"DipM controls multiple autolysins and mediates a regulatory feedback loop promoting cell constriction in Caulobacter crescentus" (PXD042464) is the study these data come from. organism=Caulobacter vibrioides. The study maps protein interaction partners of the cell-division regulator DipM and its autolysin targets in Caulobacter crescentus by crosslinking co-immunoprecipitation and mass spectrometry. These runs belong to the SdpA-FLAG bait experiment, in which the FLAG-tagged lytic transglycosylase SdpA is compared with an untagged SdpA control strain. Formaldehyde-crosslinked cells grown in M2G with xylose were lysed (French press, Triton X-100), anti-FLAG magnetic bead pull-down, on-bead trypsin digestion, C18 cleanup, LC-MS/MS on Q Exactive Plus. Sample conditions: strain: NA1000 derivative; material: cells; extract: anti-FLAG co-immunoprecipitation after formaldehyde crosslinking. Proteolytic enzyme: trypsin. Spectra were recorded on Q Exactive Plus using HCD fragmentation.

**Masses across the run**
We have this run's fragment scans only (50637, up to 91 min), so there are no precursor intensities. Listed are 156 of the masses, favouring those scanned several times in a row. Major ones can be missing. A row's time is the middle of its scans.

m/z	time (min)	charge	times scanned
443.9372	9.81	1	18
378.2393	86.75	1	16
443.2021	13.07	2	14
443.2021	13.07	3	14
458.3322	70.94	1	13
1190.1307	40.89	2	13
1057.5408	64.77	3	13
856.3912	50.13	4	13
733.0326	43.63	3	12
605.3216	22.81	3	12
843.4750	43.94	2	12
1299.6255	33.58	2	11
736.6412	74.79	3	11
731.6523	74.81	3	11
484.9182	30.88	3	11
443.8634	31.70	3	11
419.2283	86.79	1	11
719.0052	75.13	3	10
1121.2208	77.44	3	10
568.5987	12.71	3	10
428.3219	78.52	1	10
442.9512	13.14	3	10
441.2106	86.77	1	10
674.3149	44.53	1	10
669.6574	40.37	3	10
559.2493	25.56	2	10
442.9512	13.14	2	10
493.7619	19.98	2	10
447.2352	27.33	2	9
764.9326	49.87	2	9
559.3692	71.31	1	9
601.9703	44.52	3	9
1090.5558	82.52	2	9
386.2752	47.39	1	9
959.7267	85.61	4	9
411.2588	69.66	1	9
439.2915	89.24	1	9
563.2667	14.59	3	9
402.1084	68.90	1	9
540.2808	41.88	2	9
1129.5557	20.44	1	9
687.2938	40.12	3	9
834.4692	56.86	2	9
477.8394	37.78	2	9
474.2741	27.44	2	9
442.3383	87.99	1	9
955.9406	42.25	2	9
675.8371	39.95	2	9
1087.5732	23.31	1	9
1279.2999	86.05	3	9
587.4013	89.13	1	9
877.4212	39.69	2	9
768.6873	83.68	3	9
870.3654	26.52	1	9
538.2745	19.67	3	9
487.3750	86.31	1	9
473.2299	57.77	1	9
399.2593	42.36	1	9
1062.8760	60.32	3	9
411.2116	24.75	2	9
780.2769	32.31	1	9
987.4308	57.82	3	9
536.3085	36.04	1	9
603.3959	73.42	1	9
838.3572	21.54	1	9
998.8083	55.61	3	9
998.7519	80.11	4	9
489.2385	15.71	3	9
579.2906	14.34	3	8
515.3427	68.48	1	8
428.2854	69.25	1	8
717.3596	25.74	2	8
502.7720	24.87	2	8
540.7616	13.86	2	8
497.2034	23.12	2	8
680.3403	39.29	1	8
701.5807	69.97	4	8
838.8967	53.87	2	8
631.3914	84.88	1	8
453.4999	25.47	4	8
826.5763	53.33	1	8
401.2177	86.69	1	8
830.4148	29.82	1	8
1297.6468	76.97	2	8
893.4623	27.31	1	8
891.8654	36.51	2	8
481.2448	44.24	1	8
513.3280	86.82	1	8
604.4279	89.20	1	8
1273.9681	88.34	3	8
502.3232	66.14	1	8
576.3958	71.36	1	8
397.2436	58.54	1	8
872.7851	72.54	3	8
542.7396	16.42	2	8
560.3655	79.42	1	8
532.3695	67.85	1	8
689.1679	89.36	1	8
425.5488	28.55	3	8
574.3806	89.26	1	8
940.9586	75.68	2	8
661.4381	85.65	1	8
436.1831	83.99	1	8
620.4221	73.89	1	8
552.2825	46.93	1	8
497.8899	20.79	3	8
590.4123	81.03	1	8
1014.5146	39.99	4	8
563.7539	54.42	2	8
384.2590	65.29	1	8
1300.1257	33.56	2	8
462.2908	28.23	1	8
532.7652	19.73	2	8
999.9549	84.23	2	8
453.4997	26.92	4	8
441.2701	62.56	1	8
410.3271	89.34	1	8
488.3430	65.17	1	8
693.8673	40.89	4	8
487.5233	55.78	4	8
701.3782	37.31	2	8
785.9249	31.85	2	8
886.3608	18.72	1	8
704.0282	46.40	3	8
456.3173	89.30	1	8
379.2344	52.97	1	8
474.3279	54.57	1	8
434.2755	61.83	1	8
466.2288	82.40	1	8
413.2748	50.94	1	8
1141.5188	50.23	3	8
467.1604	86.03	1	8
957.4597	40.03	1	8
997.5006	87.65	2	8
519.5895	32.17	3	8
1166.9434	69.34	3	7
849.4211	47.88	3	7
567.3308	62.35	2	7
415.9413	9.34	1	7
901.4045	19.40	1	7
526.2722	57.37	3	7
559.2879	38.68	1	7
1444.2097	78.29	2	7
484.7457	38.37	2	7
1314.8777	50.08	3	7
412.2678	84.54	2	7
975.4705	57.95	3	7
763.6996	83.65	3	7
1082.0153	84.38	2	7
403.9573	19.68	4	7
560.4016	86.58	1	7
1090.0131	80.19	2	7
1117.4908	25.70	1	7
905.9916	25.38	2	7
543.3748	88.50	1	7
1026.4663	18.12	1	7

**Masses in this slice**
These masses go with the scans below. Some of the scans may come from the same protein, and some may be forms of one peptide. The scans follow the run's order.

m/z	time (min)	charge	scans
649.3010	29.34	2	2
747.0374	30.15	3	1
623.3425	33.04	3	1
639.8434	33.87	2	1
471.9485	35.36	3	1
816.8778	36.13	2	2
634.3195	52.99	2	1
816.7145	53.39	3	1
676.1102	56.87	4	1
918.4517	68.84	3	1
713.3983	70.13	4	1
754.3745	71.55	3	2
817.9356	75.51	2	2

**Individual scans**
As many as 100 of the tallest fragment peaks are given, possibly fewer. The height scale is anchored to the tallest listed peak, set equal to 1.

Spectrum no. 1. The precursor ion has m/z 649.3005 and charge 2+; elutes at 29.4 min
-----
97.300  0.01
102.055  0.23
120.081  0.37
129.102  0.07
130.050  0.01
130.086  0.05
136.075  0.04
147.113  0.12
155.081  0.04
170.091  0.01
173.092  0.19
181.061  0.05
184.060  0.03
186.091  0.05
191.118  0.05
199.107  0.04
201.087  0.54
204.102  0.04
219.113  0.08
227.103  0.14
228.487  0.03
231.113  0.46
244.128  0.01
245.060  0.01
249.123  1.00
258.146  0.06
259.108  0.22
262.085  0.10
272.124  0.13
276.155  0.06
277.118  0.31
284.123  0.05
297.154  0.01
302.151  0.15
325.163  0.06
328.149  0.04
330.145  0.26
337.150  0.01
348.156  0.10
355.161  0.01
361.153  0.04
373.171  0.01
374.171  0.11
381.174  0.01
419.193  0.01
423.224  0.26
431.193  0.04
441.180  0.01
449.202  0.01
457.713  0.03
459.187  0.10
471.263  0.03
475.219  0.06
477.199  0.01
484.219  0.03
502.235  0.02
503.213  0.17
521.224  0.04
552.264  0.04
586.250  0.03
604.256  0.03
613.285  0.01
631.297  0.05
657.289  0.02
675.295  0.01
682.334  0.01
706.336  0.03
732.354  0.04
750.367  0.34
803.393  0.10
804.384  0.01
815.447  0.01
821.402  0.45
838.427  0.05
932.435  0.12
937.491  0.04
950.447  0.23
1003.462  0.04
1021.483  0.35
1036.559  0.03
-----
Proposed sequence: EFAEATPEFEK [0.99]
Protein: thioredoxin-dependent peroxiredoxin (CCNA_01745, A0A0H3C7B2)
Interpreted peaks: 249.123 -> a2; 201.087 -> AE internal; 821.402 -> y7; 120.081 -> imm F; 1021.483 -> y9; 750.367 -> y6; 277.118 -> b2; 330.145 -> b3-H2O; 423.224 -> y3; 102.055 -> a1; 950.447 -> y8; 259.108 -> b2-H2O; 173.092 -> AT internal; 503.213 -> PEFE internal; 227.103 -> PE internal; 272.124 -> AEA internal; 932.435 -> y8-H2O; 147.113 -> y1; 374.171 -> PEF internal; 803.393 -> y7-H2O; 348.156 -> b3; 459.187 -> b4-H2O; 219.113 -> FA internal; 129.102 -> y1-H2O; 258.146 -> y2-H2O; 276.155 -> y2; 475.219 -> TPEF internal; 325.163 -> y5(2+); 130.086 -> y1-NH3; 191.118 -> FA-CO internal; 199.107 -> TP internal; 732.354 -> y6-H2O; 552.264 -> y4; 328.149 -> TPE internal; 155.081 -> AT-H2O internal; 502.235 -> y9-H2O(2+); 373.171 -> AEAT internal; 449.202 -> a4; 804.384 -> y7-NH3; 419.193 -> FAEA internal; 477.199 -> b4

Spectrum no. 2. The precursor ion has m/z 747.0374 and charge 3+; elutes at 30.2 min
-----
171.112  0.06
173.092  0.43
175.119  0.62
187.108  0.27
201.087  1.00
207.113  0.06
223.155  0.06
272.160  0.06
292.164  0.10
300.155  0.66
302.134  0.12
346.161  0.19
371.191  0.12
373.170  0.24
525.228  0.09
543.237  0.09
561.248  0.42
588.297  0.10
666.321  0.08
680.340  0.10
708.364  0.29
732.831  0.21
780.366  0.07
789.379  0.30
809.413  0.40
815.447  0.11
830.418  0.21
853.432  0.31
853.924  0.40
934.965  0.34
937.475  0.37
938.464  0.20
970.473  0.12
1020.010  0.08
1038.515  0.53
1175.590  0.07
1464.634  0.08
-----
Proposed sequence: AEVAYKLDSSHTQTSFAIDR [0.99]
Protein: YceI-like domain protein (CCNA_02203, A0A0H3C990)
Interpreted peaks: 201.087 -> b2; 300.155 -> b3; 175.119 -> y1; 1038.515 -> y9; 173.092 -> a2; 809.413 -> y7; 937.475 -> y8; 934.965 -> y16(2+); 853.432 -> y15(2+); 789.379 -> y14(2+); 708.364 -> y6; 732.831 -> y13(2+); 371.191 -> b4; 970.473 -> y17(2+); 680.340 -> y18(3+); 292.164 -> YK internal; 588.297 -> y10(2+); 1020.010 -> y18(2+); 666.321 -> y12-H2O(2+); 780.366 -> y14-H2O(2+); 1175.590 -> y10; 171.112 -> VA internal; 272.160 -> a3

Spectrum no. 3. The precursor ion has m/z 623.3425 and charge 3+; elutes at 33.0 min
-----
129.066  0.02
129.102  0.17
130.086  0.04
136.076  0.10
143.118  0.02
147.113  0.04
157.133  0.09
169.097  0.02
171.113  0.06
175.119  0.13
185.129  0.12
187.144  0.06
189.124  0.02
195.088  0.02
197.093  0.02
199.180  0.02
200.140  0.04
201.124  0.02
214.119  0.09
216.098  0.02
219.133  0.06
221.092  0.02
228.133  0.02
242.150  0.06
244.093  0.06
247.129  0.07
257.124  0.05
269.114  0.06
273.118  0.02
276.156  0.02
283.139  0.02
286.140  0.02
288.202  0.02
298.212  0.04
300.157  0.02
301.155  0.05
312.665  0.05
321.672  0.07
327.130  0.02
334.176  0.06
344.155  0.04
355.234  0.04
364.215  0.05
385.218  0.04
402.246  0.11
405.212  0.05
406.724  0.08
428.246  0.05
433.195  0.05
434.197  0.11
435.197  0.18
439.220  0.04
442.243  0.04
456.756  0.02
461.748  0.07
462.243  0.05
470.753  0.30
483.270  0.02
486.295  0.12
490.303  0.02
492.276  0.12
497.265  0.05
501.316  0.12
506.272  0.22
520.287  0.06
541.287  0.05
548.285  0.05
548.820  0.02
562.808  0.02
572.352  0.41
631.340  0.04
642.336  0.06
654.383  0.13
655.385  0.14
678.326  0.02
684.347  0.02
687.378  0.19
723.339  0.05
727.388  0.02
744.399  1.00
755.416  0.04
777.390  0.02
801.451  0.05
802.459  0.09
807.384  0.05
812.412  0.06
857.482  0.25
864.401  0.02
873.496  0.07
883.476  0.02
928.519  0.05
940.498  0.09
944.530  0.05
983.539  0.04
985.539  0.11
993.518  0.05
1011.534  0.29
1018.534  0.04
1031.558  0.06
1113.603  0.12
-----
Proposed sequence: KAFGHTIGAGAIGDAVNIR [0.99]
Protein: YceI-like domain protein (CCNA_02203, A0A0H3C990)
Interpreted peaks: 744.399 -> y7; 572.352 -> y5; 470.753 -> b10(2+); 1011.534 -> b11; 857.482 -> y8; 506.272 -> b11(2+); 687.378 -> y6; 175.119 -> y1; 1113.603 -> y12; 185.129 -> AI internal; 501.316 -> y4; 985.539 -> y10; 402.246 -> y3; 157.133 -> AI-CO internal; 214.119 -> VN internal; 940.498 -> b10; 406.724 -> b8(2+); 321.672 -> b6(2+); 461.748 -> b10-H2O(2+); 642.336 -> b6; 244.093 -> GDA internal; 171.113 -> IG internal; 242.150 -> IGA internal; 257.124 -> GAGA internal; 993.518 -> b11-H2O; 497.265 -> b11-H2O(2+); 928.519 -> y9; 541.287 -> b5; 462.243 -> b10-NH3(2+); 312.665 -> b6-H2O(2+); 385.218 -> y3-NH3; 755.416 -> b7; 442.243 -> b9(2+); 983.539 -> a11; 200.140 -> b2; 129.066 -> GA internal; 286.140 -> IGD internal; 883.476 -> b9; 228.133 -> NI internal; 195.088 -> GH internal; 562.808 -> b12(2+); 143.118 -> IG-CO internal; 288.202 -> y2

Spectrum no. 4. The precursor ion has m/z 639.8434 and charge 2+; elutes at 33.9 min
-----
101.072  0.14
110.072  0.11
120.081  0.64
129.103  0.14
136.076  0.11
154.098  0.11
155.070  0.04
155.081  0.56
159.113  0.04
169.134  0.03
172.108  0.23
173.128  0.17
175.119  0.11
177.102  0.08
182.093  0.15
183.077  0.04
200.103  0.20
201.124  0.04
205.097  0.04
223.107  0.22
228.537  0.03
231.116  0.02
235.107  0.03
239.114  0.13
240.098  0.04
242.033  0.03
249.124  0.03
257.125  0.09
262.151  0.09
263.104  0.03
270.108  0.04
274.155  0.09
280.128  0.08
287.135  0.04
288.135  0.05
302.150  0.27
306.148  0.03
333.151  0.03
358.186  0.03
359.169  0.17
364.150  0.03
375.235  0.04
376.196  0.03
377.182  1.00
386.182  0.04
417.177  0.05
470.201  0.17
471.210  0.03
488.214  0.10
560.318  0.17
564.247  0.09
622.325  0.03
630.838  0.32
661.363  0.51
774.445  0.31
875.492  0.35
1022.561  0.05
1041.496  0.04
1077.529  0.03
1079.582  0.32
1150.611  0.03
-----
Proposed sequence: QAGFTITGQISR [0.99]
Protein: YceI-like domain protein (CCNA_02203, A0A0H3C990)
Interpreted peaks: 377.182 -> AGFT internal; 120.081 -> imm F; 661.363 -> y6; 875.492 -> y8; 1079.582 -> y10; 630.838 -> p-H2O(2+); 774.445 -> y7; 172.108 -> a2; 200.103 -> b2; 560.318 -> y5; 173.128 -> IS-CO internal; 182.093 -> b2-H2O; 101.072 -> a1; 239.114 -> b3-H2O; 175.119 -> y1; 488.214 -> b5-NH3; 257.125 -> b3; 262.151 -> y2; 177.102 -> GF-CO internal; 1022.561 -> y9; 240.098 -> b3-NH3; 386.182 -> b4-H2O; 201.124 -> IS internal; 183.077 -> b2-NH3; 205.097 -> GF internal; 375.235 -> y3; 287.135 -> TGQ internal; 249.124 -> FT internal; 1150.611 -> y11

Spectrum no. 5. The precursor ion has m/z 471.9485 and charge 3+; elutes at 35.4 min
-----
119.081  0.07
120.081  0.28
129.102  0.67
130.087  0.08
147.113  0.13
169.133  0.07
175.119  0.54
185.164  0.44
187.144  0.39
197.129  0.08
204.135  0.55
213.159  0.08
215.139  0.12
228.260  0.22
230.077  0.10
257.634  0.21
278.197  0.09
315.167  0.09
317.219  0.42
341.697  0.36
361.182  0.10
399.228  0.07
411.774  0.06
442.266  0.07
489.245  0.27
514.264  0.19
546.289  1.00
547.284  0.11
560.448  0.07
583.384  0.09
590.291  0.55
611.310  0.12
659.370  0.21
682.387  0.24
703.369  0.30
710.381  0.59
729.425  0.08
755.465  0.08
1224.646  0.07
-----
Proposed sequence: LVKEIATLGGDIGK [0.99]
Protein: Phosphopantetheine adenylyltransferase (coaD, B8GVE7)
Interpreted peaks: 546.289 -> y6; 129.102 -> y1-H2O; 204.135 -> y2; 185.164 -> a2; 317.219 -> y3; 659.370 -> y7; 147.113 -> y1; 230.077 -> GGD internal; 583.384 -> b5; 130.087 -> y1-NH3; 755.465 -> b7; 213.159 -> b2; 442.266 -> KEIA internal

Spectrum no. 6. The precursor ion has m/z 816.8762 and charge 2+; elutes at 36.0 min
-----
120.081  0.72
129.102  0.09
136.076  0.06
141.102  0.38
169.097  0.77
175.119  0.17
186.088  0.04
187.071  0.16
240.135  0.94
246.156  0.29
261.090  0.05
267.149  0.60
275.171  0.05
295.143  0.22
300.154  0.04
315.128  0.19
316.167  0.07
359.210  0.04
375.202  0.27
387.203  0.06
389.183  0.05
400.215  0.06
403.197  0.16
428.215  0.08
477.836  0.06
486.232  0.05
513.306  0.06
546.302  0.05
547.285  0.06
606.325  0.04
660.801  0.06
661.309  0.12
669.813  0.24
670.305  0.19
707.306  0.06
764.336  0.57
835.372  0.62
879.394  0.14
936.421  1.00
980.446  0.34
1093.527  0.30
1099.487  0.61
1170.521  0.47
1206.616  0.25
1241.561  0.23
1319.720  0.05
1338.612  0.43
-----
Proposed sequence: FFPAAYTAGC(cam)TAEAR [0.99]
Protein: thioredoxin-dependent peroxiredoxin (CCNA_01745, A0A0H3C7B2)
Interpreted peaks: 936.421 -> y9; 240.135 -> PAA internal; 169.097 -> PA internal; 120.081 -> imm F; 835.372 -> y8; 1099.487 -> y10; 267.149 -> a2; 764.336 -> y7; 1170.521 -> y11; 1338.612 -> y13; 141.102 -> PA-CO internal; 246.156 -> y2; 375.202 -> y3; 669.813 -> y13(2+); 1241.561 -> y12; 295.143 -> b2; 175.119 -> y1; 403.197 -> PAAY internal; 316.167 -> FPA internal; 387.203 -> FPAA internal; 136.076 -> imm Y; 660.801 -> y13-H2O(2+); 547.285 -> y5

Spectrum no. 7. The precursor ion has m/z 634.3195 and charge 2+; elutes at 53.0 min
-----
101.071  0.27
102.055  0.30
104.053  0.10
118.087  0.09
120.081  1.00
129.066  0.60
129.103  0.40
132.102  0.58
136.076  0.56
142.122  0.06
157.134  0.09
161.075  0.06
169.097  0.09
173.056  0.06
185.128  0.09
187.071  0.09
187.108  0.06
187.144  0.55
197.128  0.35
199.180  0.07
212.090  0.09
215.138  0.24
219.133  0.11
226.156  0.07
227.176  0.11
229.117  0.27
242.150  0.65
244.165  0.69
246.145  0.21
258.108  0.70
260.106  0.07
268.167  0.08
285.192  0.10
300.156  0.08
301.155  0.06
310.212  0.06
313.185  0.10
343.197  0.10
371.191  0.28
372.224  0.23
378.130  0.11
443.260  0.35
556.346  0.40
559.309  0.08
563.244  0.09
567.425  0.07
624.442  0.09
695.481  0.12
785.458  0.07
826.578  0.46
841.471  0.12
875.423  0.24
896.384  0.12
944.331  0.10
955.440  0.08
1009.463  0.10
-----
Proposed sequence: GALAGKDFDFNL [0.99]
Protein: thioredoxin-dependent peroxiredoxin (CCNA_01745, A0A0H3C7B2)
Interpreted peaks: 120.081 -> imm F; 242.150 -> b3; 129.066 -> b2; 132.102 -> y1; 101.071 -> a2; 229.117 -> y2-NH3; 875.423 -> b9; 246.145 -> y2; 378.130 -> DFD internal; 1009.463 -> y9-NH3; 285.192 -> a4; 313.185 -> b4; 955.440 -> y8

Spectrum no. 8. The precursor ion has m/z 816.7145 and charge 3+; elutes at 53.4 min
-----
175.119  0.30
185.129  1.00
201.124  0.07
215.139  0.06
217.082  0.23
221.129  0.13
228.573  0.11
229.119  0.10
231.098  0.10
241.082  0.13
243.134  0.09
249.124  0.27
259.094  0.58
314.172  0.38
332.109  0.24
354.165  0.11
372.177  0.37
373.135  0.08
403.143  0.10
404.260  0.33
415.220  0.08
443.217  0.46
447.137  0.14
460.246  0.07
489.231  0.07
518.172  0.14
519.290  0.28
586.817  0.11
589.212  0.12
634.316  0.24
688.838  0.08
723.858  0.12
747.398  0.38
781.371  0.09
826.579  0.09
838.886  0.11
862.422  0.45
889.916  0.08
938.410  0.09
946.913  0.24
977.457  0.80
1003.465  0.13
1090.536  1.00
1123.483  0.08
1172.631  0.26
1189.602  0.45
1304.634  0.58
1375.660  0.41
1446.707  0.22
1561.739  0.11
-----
Proposed sequence: ALEELDTDDAADVIDDLDDTKR [0.99]
Protein: Magnesium transporter MgtE (CCNA_02256, A0A0H3CA80)
Interpreted peaks: 185.129 -> b2; 1090.536 -> y9; 977.457 -> y8; 1304.634 -> y11; 259.094 -> EE internal; 443.217 -> b4; 1189.602 -> y10; 862.422 -> y7; 1375.660 -> y12; 314.172 -> b3; 747.398 -> y6; 372.177 -> LEE internal; 404.260 -> y3; 175.119 -> y1; 519.290 -> y4; 332.109 -> DTD internal; 946.913 -> y17(2+); 634.316 -> y5; 217.082 -> DT internal; 1446.707 -> y13; 447.137 -> DTDD internal; 1003.465 -> y18(2+); 241.082 -> EE-H2O internal; 723.858 -> y13(2+); 1561.739 -> y14; 838.886 -> y15(2+); 354.165 -> LEE-H2O internal; 231.098 -> EE-CO internal; 229.119 -> LD internal; 403.143 -> TDDA internal; 243.134 -> LE internal; 781.371 -> y14(2+); 938.410 -> y17-NH3(2+); 373.135 -> DDAA internal; 415.220 -> a4; 489.231 -> y8(2+); 201.124 -> LD-CO internal; 215.139 -> LE-CO internal

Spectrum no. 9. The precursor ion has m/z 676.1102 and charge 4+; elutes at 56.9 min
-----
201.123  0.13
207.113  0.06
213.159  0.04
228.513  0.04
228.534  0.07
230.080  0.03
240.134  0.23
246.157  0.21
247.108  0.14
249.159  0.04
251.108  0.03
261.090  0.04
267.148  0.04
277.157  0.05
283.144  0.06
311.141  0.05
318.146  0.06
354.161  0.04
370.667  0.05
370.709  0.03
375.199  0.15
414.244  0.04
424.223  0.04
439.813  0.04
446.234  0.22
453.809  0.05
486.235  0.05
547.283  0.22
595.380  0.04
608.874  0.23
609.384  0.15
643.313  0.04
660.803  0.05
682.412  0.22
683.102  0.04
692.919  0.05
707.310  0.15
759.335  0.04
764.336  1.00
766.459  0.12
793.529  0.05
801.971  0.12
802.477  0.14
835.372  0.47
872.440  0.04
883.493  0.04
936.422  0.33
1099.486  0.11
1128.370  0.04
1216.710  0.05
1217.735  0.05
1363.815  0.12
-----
Compared with scan 6, the neutral mass is about 1068.67 Da heavier. The peaks in common include that scan's y2, y3, y5, y7, y8, y9 and y10. Moved by the same mass: that scan's b2 to 1363.815 (b12 here).
Proposed sequence: ALKKGPVVLYFFPAAYTAGC(cam)TAEAR [0.99]
Protein: thioredoxin-dependent peroxiredoxin (CCNA_01745, A0A0H3C7B2)
Interpreted peaks: 764.336 -> y7; 835.372 -> y8; 936.422 -> y9; 240.134 -> PAA internal; 608.874 -> b11(2+); 547.283 -> y5; 446.234 -> y4; 682.412 -> b12(2+); 246.157 -> y2; 707.310 -> y6; 375.199 -> y3; 802.477 -> b15(2+) 13C; 801.971 -> b15(2+); 766.459 -> b14(2+); 1363.815 -> b12; 1099.486 -> y10; 283.144 -> YF-CO internal; 793.529 -> b8; 277.157 -> LY internal; 453.809 -> b9(2+); 311.141 -> YF internal; 660.803 -> y13-H2O(2+); 249.159 -> LY-CO internal; 354.161 -> y6(2+); 213.159 -> VL internal; 424.223 -> LYF internal

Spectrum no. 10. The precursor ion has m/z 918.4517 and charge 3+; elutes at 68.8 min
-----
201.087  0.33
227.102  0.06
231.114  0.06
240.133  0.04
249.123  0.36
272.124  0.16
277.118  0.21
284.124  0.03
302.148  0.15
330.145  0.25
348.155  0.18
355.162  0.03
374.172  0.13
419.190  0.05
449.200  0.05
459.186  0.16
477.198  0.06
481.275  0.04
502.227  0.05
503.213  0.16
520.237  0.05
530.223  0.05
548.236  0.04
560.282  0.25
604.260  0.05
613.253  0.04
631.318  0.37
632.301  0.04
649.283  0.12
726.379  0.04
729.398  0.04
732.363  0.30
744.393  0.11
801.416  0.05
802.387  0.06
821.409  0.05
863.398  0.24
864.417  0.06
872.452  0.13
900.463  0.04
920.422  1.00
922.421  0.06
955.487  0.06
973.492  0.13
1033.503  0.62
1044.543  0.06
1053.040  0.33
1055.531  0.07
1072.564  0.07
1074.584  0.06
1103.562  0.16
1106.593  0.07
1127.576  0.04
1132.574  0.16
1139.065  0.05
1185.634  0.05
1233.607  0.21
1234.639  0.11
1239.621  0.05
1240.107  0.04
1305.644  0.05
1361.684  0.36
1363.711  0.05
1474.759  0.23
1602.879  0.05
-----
Relative to scan 1, the neutral mass is about 1455.75 Da heavier. The peaks in common include scan 1's b2, b3 and b4. Shifted by that mass, divided by the ion's charge: that scan's y1 to 1602.879 (y16 here), y5(2+) to 1053.040 (y20(2+) here).
Proposed sequence: EFAEATPEFEKLGATVIGMTAGNVDR [0.99]
Protein: thioredoxin-dependent peroxiredoxin (CCNA_01745, A0A0H3C7B2)
Interpreted peaks: 920.422 -> y9; 1033.503 -> y10; 631.318 -> y6; 249.123 -> a2; 1361.684 -> y14; 201.087 -> AE internal; 1053.040 -> y20(2+); 732.363 -> y7; 330.145 -> b3-H2O; 560.282 -> y5; 863.398 -> y8; 1474.759 -> y15; 277.118 -> b2; 1233.607 -> y12; 348.155 -> b3; 272.124 -> AEA internal; 503.213 -> PEFE internal; 1132.574 -> y11; 1103.562 -> y21(2+); 459.186 -> b4-H2O; 374.172 -> PEF internal; 649.283 -> b6; 744.393 -> PEFEKL internal; 802.387 -> b15-H2O(2+); 1044.543 -> y20-NH3(2+); 477.198 -> b4; 227.102 -> PE internal; 530.223 -> b5-H2O; 419.190 -> FAEA internal; 1139.065 -> y22(2+); 449.200 -> a4; 520.237 -> a5; 1602.879 -> y16; 548.236 -> b5

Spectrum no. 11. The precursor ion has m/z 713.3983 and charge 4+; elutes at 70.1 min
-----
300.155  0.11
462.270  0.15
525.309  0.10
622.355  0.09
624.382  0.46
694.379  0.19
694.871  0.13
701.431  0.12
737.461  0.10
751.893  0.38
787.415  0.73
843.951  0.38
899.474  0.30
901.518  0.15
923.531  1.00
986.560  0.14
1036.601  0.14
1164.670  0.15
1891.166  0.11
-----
Proposed sequence: RTPGLVLADIQLADGSSGIDAVKDILGR [0.90]
Protein: Anti-anti sigma factor/receiver protein PhyR (phyR, A0A0H3CBZ6)
Interpreted peaks: 923.531 -> b9; 787.415 -> y16(2+); 624.382 -> b6; 751.893 -> y15(2+); 843.951 -> y17(2+); 899.474 -> y18-NH3(2+); 694.379 -> y14(2+); 1164.670 -> b11; 462.270 -> b9(2+); 1036.601 -> b10; 986.560 -> y9; 701.431 -> y6; 300.155 -> LAD internal; 737.461 -> b7; 525.309 -> b5; 622.355 -> y12(2+)

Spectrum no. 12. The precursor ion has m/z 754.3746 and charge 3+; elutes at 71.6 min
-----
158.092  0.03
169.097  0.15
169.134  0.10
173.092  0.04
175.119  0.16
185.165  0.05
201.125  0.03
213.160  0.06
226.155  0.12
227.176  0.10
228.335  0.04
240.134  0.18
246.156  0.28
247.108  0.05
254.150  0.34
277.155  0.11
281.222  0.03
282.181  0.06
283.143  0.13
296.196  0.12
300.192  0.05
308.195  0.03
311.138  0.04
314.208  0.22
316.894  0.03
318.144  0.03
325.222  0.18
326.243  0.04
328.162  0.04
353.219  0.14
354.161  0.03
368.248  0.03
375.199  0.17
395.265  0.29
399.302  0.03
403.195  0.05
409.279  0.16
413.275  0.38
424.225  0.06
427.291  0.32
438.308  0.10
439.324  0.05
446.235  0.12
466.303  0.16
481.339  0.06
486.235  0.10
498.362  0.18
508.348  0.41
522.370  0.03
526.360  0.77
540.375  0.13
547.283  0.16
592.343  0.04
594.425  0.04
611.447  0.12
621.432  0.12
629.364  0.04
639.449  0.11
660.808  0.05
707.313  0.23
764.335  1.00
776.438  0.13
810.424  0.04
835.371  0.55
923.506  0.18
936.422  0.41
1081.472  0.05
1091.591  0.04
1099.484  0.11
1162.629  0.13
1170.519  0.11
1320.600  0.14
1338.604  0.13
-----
Compared with scan 9, this peptide measures about 440.31 Da lighter. The peaks in common include that scan's y4, y5, y6, y6(2+), y7, y8, y9 and y10. Shifted by that mass: scan 9's b8 to 353.219 (b4 here), b12 to 923.506 (b8 here).
Proposed sequence: GPVVLYFFPAAYTAGC(cam)TAEAR [0.99]
Protein: thioredoxin-dependent peroxiredoxin (CCNA_01745, A0A0H3C7B2)
Interpreted peaks: 764.335 -> y7; 835.371 -> y8; 936.422 -> y9; 254.150 -> b3; 246.156 -> y2; 707.313 -> y6; 923.506 -> b8; 240.134 -> PAA internal; 325.222 -> a4; 375.199 -> y3; 466.303 -> b5; 409.279 -> PVVL internal; 547.283 -> y5; 175.119 -> y1; 169.097 -> PA internal; 1320.600 -> y13-H2O; 353.219 -> b4; 776.438 -> b7; 283.143 -> YF-CO internal; 1338.604 -> y13; 1162.629 -> b11; 226.155 -> a3; 446.235 -> y4; 296.196 -> PVV internal; 277.155 -> LY internal; 1170.519 -> y11; 1099.484 -> y10; 438.308 -> a5; 424.225 -> LYF internal; 213.160 -> VL internal; 185.165 -> VL-CO internal; 1081.472 -> y10-H2O; 660.808 -> y13-H2O(2+); 403.195 -> PAAY internal; 173.092 -> TA internal; 1091.591 -> b10; 311.138 -> YF internal; 629.364 -> b6; 354.161 -> y6(2+); 158.092 -> y1-NH3

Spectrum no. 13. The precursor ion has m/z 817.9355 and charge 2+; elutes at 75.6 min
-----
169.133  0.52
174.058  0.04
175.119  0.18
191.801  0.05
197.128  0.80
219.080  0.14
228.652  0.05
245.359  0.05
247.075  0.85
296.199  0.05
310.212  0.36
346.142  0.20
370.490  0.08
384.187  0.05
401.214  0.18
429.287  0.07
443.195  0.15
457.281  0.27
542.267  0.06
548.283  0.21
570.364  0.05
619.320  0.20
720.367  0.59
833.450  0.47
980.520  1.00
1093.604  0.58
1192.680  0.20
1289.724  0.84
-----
Proposed sequence: MDVPVIFITAFPER [0.99]
Protein: Anti-anti sigma factor/receiver protein PhyR (phyR, A0A0H3CBZ6)
Interpreted peaks: 980.520 -> y8; 247.075 -> b2; 1289.724 -> y11; 197.128 -> VP internal; 720.367 -> y6; 1093.604 -> y9; 169.133 -> VP-CO internal; 833.450 -> y7; 310.212 -> PVI internal; 457.281 -> PVIF internal; 548.283 -> y4; 346.142 -> b3; 1192.680 -> y10; 619.320 -> y5; 401.214 -> y3; 175.119 -> y1; 443.195 -> b4; 219.080 -> a2; 542.267 -> b5; 570.364 -> PVIFI internal; 296.199 -> VPV internal; 384.187 -> y3-NH3

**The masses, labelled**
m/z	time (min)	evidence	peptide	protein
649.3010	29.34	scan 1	EFAEATPEFEK	thioredoxin-dependent peroxiredoxin (A0A0H3C7B2)
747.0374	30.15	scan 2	AEVAYKLDSSHTQTSFAIDR	YceI-like domain protein (A0A0H3C990)
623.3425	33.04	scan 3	KAFGHTIGAGAIGDAVNIR	YceI-like domain protein (A0A0H3C990)
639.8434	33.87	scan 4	QAGFTITGQISR	YceI-like domain protein (A0A0H3C990)
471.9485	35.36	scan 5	LVKEIATLGGDIGK	coaD
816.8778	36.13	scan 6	FFPAAYTAGC(cam)TAEAR	thioredoxin-dependent peroxiredoxin (A0A0H3C7B2)
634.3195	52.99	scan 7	GALAGKDFDFNL	thioredoxin-dependent peroxiredoxin (A0A0H3C7B2)
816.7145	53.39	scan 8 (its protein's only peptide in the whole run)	ALEELDTDDAADVIDDLDDTKR	Magnesium transporter MgtE (A0A0H3CA80) (rests on one peptide)
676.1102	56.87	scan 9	ALKKGPVVLYFFPAAYTAGC(cam)TAEAR	thioredoxin-dependent peroxiredoxin (A0A0H3C7B2)
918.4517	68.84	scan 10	EFAEATPEFEKLGATVIGMTAGNVDR	thioredoxin-dependent peroxiredoxin (A0A0H3C7B2)
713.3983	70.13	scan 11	RTPGLVLADIQLADGSSGIDAVKDILGR	phyR
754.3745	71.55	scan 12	GPVVLYFFPAAYTAGC(cam)TAEAR	thioredoxin-dependent peroxiredoxin (A0A0H3C7B2)
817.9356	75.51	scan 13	MDVPVIFITAFPER	phyR

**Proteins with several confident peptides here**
- Scans 1, 6, 7, 9, 10 and 12: 6 peptides of thioredoxin-dependent peroxiredoxin (CCNA_01745, A0A0H3C7B2). These scans cover residues 36-47 and 50-100 of its 177 residues.
- Scans 2, 3 and 4: 3 peptides of YceI-like domain protein (CCNA_02203, A0A0H3C990). These scans cover residues 24-43 and 154-184 of its 192 residues.
- Scans 11 and 13: 2 peptides of Anti-anti sigma factor/receiver protein PhyR (phyR, A0A0H3CBZ6). These scans cover residues 184-225 of its 266 residues.